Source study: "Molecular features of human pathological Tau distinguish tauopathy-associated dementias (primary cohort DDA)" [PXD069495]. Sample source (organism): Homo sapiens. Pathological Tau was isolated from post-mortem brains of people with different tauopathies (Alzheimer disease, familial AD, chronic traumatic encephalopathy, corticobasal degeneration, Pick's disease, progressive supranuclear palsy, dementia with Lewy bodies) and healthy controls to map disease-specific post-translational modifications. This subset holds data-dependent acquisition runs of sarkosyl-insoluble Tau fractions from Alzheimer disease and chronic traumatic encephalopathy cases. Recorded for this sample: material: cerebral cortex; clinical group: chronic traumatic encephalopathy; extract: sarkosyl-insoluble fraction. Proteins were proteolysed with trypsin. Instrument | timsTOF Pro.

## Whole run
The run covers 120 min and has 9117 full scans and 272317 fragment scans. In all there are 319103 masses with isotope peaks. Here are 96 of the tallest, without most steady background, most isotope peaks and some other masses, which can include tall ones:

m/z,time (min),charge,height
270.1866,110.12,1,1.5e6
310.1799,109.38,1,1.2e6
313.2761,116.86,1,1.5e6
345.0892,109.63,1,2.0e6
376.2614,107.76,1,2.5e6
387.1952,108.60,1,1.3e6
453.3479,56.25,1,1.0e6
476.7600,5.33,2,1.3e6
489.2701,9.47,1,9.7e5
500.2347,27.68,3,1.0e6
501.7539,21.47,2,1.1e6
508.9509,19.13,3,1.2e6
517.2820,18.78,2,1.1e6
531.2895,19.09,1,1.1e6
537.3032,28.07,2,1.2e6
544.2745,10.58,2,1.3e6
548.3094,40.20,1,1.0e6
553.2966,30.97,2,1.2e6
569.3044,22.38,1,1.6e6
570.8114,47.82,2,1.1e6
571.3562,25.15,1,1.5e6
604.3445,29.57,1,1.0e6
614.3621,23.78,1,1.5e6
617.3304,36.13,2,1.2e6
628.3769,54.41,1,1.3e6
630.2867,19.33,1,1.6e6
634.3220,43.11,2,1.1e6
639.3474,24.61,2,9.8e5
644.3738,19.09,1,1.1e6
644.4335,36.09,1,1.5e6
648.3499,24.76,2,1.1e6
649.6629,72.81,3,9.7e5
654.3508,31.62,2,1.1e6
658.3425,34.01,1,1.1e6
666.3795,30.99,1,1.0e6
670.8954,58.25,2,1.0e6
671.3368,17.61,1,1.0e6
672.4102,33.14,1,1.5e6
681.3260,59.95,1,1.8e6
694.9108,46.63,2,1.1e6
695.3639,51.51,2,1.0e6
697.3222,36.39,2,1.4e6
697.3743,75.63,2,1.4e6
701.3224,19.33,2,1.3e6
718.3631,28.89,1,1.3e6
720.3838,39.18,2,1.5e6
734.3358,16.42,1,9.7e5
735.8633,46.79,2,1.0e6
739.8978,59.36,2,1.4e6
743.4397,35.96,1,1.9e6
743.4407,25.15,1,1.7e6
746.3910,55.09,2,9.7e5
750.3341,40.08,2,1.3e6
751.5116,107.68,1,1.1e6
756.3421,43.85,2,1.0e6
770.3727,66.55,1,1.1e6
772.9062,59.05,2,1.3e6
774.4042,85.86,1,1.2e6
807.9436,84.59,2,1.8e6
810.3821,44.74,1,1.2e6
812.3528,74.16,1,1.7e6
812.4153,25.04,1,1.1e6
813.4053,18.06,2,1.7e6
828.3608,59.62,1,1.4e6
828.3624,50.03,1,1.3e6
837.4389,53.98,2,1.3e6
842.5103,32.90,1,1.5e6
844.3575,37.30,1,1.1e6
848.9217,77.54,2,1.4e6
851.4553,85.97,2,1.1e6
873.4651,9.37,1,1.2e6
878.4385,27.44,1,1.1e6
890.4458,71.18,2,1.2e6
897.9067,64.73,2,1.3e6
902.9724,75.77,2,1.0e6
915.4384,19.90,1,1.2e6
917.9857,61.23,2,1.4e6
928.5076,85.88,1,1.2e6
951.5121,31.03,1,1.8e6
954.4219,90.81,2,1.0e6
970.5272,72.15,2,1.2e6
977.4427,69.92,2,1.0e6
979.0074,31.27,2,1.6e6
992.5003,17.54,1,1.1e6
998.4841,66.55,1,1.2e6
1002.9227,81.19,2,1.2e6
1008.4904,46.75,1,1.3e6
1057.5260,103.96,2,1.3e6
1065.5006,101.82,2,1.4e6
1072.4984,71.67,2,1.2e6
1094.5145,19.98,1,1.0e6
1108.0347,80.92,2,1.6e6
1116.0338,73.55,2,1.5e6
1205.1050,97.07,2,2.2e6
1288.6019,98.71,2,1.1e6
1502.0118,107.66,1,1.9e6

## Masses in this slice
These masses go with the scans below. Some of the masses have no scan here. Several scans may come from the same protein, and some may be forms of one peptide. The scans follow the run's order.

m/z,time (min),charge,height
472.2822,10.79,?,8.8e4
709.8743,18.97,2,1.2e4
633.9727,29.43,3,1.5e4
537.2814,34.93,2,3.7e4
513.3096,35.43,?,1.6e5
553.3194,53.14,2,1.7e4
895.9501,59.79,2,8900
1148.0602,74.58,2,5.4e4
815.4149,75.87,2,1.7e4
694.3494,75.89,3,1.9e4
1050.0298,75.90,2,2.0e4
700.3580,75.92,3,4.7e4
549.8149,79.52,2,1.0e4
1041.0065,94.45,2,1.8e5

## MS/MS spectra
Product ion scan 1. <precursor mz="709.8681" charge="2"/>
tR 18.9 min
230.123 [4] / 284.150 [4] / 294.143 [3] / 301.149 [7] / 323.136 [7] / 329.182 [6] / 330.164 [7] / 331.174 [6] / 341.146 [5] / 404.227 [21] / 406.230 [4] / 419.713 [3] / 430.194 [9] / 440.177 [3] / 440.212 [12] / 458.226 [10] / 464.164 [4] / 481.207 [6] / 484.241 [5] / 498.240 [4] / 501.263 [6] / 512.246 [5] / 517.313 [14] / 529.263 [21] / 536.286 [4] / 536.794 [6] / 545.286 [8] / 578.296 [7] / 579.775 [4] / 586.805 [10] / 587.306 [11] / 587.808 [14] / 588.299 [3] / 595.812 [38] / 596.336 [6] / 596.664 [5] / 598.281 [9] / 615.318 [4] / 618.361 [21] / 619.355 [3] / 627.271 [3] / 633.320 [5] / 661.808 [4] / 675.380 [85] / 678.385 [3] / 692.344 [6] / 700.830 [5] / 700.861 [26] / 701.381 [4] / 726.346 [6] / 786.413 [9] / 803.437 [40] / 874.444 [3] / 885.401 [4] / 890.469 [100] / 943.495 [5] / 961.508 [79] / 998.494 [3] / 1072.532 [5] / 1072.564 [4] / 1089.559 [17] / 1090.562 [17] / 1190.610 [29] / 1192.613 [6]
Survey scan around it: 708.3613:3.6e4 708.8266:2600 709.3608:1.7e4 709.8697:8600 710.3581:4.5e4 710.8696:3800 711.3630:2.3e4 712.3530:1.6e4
Ion assignments: 301.149 TQA internal, 330.164 b3, 404.227 y3, 430.194 ETQA internal, 440.212 b4-H2O, 458.226 b4, 517.313 y4, 529.263 b5, 536.286 y10-H2O^2+, 545.286 y10^2+, 586.805 y11-H2O^2+, 587.306 y11-NH3^2+, 587.808 y11-NH3^2+ M+1, 595.812 y11^2+, 598.281 b6-H2O, 618.361 y5, 675.380 y6, 700.861 p-H2O^2+, 726.346 b7-H2O, 786.413 y7-NH3, 803.437 y7, 885.401 b9-NH3, 890.469 y8, 943.495 y9-H2O, 961.508 y9, 998.494 b10-NH3, 1072.532 y10-NH3, 1089.559 y10, 1090.562 y10 M+1, 1190.610 y11
Peptide: VETQASQGTLQTR (near certain, 99%)

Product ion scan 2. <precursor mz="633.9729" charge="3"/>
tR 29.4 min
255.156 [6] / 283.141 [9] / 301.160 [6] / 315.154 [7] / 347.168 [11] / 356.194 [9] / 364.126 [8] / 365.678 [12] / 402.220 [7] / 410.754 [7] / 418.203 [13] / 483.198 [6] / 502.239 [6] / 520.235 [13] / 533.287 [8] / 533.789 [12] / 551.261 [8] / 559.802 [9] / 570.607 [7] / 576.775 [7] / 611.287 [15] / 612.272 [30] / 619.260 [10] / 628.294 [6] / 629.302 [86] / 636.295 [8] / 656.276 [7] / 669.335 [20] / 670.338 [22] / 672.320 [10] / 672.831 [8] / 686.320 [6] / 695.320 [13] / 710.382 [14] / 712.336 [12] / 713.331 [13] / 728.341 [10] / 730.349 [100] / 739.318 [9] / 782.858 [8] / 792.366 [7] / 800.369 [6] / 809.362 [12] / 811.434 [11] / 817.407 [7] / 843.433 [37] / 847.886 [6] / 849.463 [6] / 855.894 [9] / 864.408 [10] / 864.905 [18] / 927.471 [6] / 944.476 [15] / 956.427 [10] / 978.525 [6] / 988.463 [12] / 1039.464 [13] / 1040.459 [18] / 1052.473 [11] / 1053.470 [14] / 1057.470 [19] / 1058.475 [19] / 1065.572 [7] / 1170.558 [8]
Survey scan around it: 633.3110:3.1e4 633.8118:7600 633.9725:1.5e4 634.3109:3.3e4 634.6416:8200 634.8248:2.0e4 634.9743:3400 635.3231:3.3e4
Ion assignments: 283.141 b3-H2O, 315.154 y6^2+, 347.168 y3, 365.678 y7^2+, 418.203 y4, 520.235 b9-H2O^2+, 576.775 b10-H2O^2+, 611.287 y6-H2O, 612.272 y6-NH3, 628.294 p-NH3^3+, 629.302 y6, 672.320 y12^2+, 712.336 y7-H2O, 713.331 y7-NH3, 730.349 y7, 800.369 y14^2+, 809.362 b7, 843.433 y8, 855.894 y15-NH3^2+, 864.408 y15^2+, 864.905 y15^2+ M+1, 944.476 y9, 956.427 b8, 1039.464 b9-H2O, 1057.470 b9, 1058.475 b9 M+1, 1170.558 b10
Peptide: ATQQQHDFTLTQT[-18.0106]ADGR (very likely, 85%) / something else (long shot, 15%)

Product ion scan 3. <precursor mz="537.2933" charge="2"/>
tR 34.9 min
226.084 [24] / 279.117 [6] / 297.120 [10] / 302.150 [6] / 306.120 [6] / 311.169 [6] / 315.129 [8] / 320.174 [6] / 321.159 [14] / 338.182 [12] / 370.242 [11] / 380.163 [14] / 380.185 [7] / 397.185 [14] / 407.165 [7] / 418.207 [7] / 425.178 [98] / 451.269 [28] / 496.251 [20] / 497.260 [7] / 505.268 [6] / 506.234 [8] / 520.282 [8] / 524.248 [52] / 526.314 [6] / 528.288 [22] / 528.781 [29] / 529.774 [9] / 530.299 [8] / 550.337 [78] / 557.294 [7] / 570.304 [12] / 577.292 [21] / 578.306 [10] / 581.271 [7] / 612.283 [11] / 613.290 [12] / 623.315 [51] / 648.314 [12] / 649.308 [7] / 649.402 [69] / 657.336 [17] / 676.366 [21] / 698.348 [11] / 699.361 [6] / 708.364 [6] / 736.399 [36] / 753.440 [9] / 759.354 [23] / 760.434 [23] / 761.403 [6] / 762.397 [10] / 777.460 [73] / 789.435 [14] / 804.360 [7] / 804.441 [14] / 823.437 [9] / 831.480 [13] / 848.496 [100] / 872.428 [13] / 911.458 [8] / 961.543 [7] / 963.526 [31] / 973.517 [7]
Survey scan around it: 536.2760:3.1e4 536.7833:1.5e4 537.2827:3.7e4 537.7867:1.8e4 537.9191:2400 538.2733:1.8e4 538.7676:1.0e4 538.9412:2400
Ion assignments: 226.084 b2, 297.120 b3, 320.174 y2-H2O, 321.159 y2-NH3, 338.182 y2, 397.185 a4, 407.165 b4-H2O, 425.178 b4, 451.269 y3, 496.251 a5, 506.234 b5-H2O, 524.248 b5, 528.288 p-H2O^2+, 528.781 p-NH3^2+, 550.337 y4, 623.315 b6, 649.402 y5, 736.399 b7, 760.434 y6-NH3, 777.460 y6, 831.480 y7-NH3, 848.496 y7
Peptide: QD[-18.0106]AQVVLYR (likely, 65%) / something else (long shot, 35%)

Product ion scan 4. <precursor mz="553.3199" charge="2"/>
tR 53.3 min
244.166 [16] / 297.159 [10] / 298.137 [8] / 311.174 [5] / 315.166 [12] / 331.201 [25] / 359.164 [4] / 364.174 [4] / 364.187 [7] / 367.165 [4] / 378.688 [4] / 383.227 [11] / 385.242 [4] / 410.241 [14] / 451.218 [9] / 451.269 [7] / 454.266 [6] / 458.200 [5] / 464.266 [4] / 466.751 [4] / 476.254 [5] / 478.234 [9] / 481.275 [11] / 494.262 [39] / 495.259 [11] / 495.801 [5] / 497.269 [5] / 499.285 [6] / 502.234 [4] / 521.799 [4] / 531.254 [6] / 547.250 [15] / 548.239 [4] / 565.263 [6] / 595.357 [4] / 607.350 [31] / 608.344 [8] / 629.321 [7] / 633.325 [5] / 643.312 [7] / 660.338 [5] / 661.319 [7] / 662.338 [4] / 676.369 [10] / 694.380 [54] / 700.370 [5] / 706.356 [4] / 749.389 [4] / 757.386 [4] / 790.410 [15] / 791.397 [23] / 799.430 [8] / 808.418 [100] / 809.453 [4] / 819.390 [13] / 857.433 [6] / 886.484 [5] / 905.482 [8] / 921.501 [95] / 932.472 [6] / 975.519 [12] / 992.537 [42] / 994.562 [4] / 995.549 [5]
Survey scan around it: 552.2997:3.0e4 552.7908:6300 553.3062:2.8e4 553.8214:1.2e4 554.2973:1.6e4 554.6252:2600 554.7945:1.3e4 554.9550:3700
Ion assignments: 244.166 y2, 315.166 LNS internal, 331.201 y3, 364.187 SLY internal, 451.218 SLYS internal, 476.254 y4-H2O, 481.275 b5-H2O, 494.262 y4, 499.285 b5, 607.350 y5, 676.369 y6-H2O, 694.380 y6, 790.410 y7-H2O, 791.397 y7-NH3, 808.418 y7, 921.501 y8, 975.519 y9-NH3, 992.537 y9
Peptide: LALNSLYSPK (near certain, 99%)

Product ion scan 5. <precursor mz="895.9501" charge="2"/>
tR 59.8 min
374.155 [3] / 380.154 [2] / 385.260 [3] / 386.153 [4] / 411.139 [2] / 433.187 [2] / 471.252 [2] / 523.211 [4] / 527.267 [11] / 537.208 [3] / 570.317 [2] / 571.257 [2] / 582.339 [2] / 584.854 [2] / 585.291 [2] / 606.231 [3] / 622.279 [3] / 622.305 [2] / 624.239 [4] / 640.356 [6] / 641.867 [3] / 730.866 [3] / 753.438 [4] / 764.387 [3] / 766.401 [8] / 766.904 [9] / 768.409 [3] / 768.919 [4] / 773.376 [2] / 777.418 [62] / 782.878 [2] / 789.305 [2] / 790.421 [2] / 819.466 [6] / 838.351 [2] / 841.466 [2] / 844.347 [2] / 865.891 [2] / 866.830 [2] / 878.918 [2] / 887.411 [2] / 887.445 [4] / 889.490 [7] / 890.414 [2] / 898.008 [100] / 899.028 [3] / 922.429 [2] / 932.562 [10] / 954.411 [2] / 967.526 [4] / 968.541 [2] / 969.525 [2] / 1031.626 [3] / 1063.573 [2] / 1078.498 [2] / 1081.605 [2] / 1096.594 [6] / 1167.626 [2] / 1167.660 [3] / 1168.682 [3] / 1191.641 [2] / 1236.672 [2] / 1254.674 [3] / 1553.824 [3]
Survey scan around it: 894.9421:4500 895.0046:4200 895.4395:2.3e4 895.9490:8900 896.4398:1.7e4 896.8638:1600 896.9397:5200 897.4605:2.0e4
Ion assignments: 374.155 b3, 527.267 y4, 537.208 b4, 606.231 b5-H2O, 624.239 b5, 640.356 y5, 753.438 y6, 766.401 y13^2+, 766.904 y13^2+ M+1, 887.445 p-NH3^2+, 967.526 y8, 1063.573 y9-NH3, 1167.660 y10, 1236.672 y11-H2O, 1254.674 y11
Peptide: MQNYSSIDVLLHQSR (near certain, 99%)

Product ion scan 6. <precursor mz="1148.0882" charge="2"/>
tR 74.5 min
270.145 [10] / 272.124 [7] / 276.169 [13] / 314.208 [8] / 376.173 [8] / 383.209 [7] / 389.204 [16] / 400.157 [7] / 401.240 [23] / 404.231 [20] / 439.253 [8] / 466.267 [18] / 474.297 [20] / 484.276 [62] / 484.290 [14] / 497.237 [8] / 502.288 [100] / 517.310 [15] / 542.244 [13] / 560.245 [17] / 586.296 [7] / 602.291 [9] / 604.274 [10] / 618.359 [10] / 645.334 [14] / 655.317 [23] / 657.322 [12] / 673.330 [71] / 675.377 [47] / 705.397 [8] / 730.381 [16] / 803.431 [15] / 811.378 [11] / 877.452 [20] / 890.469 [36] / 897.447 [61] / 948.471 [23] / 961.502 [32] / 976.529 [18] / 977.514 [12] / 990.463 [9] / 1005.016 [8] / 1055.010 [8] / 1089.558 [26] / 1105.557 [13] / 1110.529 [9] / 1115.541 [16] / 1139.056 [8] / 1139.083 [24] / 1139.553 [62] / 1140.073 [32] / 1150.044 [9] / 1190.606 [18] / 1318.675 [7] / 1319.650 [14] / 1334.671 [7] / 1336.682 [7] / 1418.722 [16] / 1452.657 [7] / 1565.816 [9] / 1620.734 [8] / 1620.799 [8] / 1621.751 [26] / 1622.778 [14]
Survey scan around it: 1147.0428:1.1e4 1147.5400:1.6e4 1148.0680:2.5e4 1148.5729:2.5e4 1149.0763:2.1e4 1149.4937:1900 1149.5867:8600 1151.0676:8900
Compared with scan 1, the neutral mass is about 876.44 Da heavier. Recurring here: that scan's y4, y5, y6, y7, y8, y9, y10 and y11. Shifted by that mass: scan 1's b4 to 1334.671 (b12 here).
Ion assignments: 270.145 b3-H2O, 276.169 y2, 314.208 TVL internal, 401.240 b4, 404.231 y3, 484.276 b5-H2O, 502.288 b5, 517.310 y4, 618.359 y5, 675.377 y6, 730.381 b7, 803.431 y7, 877.452 b8, 890.469 y8, 897.447 y16^2+, 961.502 y9, 976.529 b9, 1089.558 y10, 1105.557 b10, 1139.083 p-H2O^2+, 1139.553 p-NH3^2+, 1190.606 y11, 1319.650 y12, 1334.671 b12, 1418.722 y13, 1565.816 y14, 1620.799 b15
Peptide: STVLTPMFVETQASQGTLQTR (near certain, 99%)

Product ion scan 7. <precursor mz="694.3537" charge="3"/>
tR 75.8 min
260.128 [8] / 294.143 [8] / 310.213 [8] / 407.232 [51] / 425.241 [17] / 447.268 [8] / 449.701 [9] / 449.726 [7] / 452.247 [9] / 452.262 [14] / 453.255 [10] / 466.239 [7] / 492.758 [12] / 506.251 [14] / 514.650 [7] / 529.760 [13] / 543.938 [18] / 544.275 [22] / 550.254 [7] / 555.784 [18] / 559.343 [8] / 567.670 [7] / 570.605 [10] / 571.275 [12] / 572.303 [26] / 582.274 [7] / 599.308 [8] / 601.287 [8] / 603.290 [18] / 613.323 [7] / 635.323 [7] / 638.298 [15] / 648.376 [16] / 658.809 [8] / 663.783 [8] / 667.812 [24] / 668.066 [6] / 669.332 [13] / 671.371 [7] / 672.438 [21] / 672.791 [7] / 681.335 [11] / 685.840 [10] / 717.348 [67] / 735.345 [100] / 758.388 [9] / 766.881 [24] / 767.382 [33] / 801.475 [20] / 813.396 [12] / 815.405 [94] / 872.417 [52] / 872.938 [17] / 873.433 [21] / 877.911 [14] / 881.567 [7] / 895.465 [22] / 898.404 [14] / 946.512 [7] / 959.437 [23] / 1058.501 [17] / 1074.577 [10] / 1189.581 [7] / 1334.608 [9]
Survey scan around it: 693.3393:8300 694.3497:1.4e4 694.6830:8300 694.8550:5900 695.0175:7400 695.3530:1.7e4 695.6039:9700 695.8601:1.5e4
Ion assignments: 310.213 a3, 425.241 PVVE internal, 452.247 b4, 529.760 y9^2+, 603.290 y10^2+, 638.298 y5, 648.376 b6, 658.809 y11-H2O^2+, 667.812 y11^2+, 717.348 y12^2+, 735.345 y6, 766.881 y13^2+, 767.382 y13^2+ M+1, 815.405 y14^2+, 872.417 y7, 959.437 y8, 1058.501 y9, 1334.608 y11
Peptide: [-18.0106]-ELLNPVVEFVSHPSTTC[+71.0371]R (likely, 70%) / something else (long shot, 30%)

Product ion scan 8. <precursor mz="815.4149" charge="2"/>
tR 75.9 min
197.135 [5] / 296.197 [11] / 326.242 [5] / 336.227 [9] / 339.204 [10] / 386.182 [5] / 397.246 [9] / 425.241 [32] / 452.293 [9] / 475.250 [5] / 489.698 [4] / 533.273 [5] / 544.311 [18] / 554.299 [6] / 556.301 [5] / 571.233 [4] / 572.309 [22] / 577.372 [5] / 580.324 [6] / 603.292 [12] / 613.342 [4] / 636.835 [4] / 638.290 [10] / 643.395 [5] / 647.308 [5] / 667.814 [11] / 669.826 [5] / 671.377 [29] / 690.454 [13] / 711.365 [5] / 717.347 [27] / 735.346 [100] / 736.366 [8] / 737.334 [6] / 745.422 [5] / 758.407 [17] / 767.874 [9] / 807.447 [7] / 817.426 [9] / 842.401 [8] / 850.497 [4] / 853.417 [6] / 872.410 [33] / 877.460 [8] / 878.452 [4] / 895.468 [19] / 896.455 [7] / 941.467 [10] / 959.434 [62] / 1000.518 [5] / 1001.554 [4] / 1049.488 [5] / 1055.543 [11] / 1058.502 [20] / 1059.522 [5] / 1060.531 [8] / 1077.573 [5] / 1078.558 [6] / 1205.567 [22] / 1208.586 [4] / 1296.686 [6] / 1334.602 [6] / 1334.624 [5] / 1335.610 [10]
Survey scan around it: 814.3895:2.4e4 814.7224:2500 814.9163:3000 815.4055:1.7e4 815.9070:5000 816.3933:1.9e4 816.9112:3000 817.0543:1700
Ion assignments: 296.197 b3, 397.246 a4, 425.241 b4, 544.311 a5, 554.299 b5-H2O, 572.309 b5, 603.292 y10^2+, 638.290 y5, 667.814 y11^2+, 671.377 b6, 717.347 y12^2+, 735.346 y6, 758.407 b7, 872.410 y7, 877.460 b8-H2O, 895.468 b8, 959.434 y8, 1058.502 y9, 1205.567 y10, 1334.624 y11
Peptide: PVVEFVSHPSTTC[+71.0371]R (near certain, 99%)

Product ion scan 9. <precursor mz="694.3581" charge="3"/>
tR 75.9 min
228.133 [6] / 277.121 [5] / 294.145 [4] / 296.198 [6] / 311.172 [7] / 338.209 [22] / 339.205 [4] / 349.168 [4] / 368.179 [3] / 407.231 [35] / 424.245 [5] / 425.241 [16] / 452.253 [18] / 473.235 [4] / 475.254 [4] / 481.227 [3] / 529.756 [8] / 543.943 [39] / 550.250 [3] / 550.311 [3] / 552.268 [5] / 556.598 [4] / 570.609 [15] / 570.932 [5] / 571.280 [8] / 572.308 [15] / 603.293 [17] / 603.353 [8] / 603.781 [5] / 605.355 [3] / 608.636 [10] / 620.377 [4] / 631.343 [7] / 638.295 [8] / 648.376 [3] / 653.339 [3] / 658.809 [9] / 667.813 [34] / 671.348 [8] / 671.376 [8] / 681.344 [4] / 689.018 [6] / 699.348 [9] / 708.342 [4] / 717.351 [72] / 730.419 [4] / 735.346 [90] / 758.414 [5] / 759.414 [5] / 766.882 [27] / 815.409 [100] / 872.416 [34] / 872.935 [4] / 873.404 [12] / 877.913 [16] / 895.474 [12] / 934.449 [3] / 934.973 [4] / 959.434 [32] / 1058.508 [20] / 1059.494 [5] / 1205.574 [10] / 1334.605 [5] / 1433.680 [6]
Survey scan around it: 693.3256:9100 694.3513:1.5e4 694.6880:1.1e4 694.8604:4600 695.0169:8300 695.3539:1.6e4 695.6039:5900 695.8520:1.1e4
Against scan 8, the neutral mass is about 451.24 Da heavier. The peaks in common include that scan's y7, y8, y9, y10, y10^2+, y11, y11^2+ and y12^2+.
Ion assignments: 228.133 LN internal, 277.121 EF internal, 296.198 PVV internal, 311.172 NPV internal, 338.209 b3, 349.168 y2, 368.179 y6^2+, 425.241 PVVE internal, 452.253 b4, 475.254 VVEF internal, 529.756 y9^2+, 572.308 PVVEF internal, 603.293 y10^2+, 620.377 a6, 631.343 b6-NH3, 638.295 y5, 648.376 b6, 658.809 y11-H2O^2+, 667.813 y11^2+, 671.376 PVVEFV internal, 708.342 y12-H2O^2+, 717.351 y12^2+, 730.419 b7-NH3, 735.346 y6, 766.882 y13^2+, 815.409 y14^2+, 872.416 y7, 959.434 y8, 1058.508 y9, 1205.574 y10, 1334.605 y11, 1433.680 y12
Peptide: [-18.0106]-ELLNPVVEFVSHPSTTC[+71.0371]R (likely, 70%) / something else (long shot, 30%)

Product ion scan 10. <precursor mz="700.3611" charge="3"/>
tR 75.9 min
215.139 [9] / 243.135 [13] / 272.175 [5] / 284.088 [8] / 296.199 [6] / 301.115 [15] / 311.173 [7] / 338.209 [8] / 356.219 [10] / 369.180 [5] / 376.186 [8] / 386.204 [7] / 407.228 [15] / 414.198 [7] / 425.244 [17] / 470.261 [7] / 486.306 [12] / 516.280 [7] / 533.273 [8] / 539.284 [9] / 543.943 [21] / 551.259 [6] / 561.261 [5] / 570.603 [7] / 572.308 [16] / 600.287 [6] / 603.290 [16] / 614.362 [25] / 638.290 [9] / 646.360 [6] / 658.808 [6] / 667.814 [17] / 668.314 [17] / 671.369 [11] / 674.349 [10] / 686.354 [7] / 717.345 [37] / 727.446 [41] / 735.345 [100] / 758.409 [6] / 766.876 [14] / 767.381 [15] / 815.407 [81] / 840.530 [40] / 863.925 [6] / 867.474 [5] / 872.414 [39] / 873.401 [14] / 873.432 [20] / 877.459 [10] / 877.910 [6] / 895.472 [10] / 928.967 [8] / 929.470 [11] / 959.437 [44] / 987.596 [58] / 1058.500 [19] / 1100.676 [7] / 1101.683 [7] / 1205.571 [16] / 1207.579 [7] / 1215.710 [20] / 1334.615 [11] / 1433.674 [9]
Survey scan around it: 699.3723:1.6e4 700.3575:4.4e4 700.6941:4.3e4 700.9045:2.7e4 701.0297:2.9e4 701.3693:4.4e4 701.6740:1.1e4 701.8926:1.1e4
Against scan 8, the neutral mass is about 469.25 Da heavier. The peaks in common include scan 8's y7, y8, y9, y10, y10^2+, y11, y11^2+ and y12^2+.
Ion assignments: 215.139 a2, 243.135 b2, 296.199 PVV internal, 311.173 NPV internal, 338.209 b3-H2O, 356.219 b3, 376.186 VEF internal, 470.261 b4, 551.259 y4, 572.308 PVVEF internal, 603.290 y10^2+, 638.290 y5, 658.808 y11-H2O^2+, 667.814 y11^2+, 668.314 y11^2+ M+1, 674.349 b12-NH3^2+, 717.345 y12^2+, 735.345 y6, 766.876 y13^2+, 767.381 y13^2+ M+1, 815.407 y14^2+, 863.925 y15-NH3^2+, 872.414 y7, 877.459 b8-NH3, 928.967 y16^2+, 929.470 y16^2+ M+1, 959.437 y8, 1058.500 y9, 1205.571 y10, 1334.615 y11, 1433.674 y12
Peptide: ELLNPVVEFVSHPSTTC[+71.0371]R (near certain, 99%)
Probably mixed in: GQDIFIIQTIPR/2 at m/z 700.90, with 301.115 b3, 414.198 b4, 486.306 y4, 614.362 y5, 727.446 y6, 840.530 y7, 987.596 y8, 1100.676 y9, 1215.710 y10

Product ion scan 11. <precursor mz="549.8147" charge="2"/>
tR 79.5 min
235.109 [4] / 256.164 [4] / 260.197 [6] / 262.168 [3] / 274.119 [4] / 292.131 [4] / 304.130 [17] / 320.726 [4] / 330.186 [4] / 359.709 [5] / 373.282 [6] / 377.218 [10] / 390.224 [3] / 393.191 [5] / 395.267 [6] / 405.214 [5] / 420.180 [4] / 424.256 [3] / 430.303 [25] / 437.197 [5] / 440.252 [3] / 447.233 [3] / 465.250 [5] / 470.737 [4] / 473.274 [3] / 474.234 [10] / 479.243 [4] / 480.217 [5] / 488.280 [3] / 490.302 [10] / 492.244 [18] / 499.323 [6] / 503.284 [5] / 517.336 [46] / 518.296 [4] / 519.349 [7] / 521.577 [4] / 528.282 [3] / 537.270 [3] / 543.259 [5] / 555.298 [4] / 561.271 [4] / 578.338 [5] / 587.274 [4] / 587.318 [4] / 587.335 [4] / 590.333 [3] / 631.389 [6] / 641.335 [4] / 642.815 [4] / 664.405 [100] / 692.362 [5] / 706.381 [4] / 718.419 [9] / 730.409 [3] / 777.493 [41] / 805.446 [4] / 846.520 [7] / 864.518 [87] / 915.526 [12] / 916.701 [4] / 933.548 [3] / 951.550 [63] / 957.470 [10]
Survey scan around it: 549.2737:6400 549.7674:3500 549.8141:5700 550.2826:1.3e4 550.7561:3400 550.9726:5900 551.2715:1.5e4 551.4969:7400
Ion assignments: 235.109 b2, 260.197 y2, 274.119 FSG-H2O internal, 292.131 FSG internal, 304.130 b3-H2O, 373.282 y3, 405.214 LFSG internal, 430.303 y4, 499.323 y5-H2O, 517.336 y5, 664.405 y6, 777.493 y7, 864.518 y8, 933.548 y9-H2O, 951.550 y9
Peptide: FSSLFSGILK (near certain, 99%)

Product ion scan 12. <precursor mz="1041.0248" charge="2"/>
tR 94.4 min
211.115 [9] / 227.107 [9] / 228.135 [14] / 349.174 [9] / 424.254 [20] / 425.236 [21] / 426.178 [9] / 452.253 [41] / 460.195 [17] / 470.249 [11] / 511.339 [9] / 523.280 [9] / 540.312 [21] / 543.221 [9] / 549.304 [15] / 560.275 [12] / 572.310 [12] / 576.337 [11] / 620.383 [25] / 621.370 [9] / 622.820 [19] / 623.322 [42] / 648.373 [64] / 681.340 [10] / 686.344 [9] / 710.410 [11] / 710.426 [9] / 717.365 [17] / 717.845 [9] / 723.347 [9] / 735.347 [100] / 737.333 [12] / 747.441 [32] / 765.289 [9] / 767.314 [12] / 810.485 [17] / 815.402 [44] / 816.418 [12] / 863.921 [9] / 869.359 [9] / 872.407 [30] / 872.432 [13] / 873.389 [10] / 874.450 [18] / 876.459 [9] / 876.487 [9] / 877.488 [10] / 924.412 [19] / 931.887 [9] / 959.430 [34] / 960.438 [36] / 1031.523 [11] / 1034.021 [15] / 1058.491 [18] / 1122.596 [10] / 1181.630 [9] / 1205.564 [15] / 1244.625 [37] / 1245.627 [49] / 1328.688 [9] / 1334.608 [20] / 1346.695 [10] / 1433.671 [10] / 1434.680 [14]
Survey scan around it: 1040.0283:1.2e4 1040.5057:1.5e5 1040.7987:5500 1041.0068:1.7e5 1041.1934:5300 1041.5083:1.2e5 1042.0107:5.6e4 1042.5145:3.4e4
Compared with scan 10, this peptide measures about 18.03 Da lighter. The peaks in common include that scan's y6, y7, y8, y9, y10, y11, y12 and y14^2+.
Ion assignments: 228.135 LN internal, 424.254 a4, 425.236 PVVE internal, 452.253 b4, 549.304 b5, 572.310 PVVEF internal, 648.373 b6, 735.347 y6, 747.441 b7, 815.402 y14^2+, 816.418 b15^2+, 863.921 y15-NH3^2+, 872.407 y7, 872.432 y15^2+, 876.487 b8, 877.488 b8 M+1, 959.430 y8, 960.438 y8 M+1, 1058.491 y9, 1205.564 y10, 1328.688 b12-H2O, 1334.608 y11, 1346.695 b12, 1433.671 y12, 1434.680 y12 M+1
Peptide: [-18.0106]-ELLNPVVEFVSHPSTTC[+71.0371]R (likely, 75%) / something else (long shot, 25%)

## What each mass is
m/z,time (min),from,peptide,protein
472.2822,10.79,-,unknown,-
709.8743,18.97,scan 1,VETQASQGTLQTR,PRKDC
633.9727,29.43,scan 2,ATQQQHDFTLTQT[-18.0106]ADGR,PRKDC
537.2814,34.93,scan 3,QD[-18.0106]AQVVLYR (uncertain),"PRKDC, if the peptide is right"
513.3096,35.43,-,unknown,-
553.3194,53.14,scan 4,LALNSLYSPK,PRKDC
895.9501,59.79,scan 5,MQNYSSIDVLLHQSR,PRKDC
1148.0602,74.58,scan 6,STVLTPMFVETQASQGTLQTR,PRKDC
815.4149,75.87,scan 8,PVVEFVSHPSTTC[+71.0371]R,PRKDC
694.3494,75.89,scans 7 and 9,[-18.0106]-ELLNPVVEFVSHPSTTC[+71.0371]R (uncertain),"PRKDC, if the peptide is right"
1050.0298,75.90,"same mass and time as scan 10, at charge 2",ELLNPVVEFVSHPSTTC[+71.0371]R,PRKDC
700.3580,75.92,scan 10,ELLNPVVEFVSHPSTTC[+71.0371]R,PRKDC
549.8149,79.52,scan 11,FSSLFSGILK,PRKDC
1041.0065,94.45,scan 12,[-18.0106]-ELLNPVVEFVSHPSTTC[+71.0371]R (uncertain),"PRKDC, if the peptide is right"

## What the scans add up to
- Scans 1, 2, 4, 5, 6, 8, 10 and 11: 8 peptides of DNA-dependent protein kinase catalytic subunit (PRKDC, P78527). These scans cover residues 2453-2470, 2540-2549, 2599-2619, 2637-2653, 2809-2818 and 3111-3125 of its 4128 residues. Scans 3, 7, 9 and 12 may belong here too.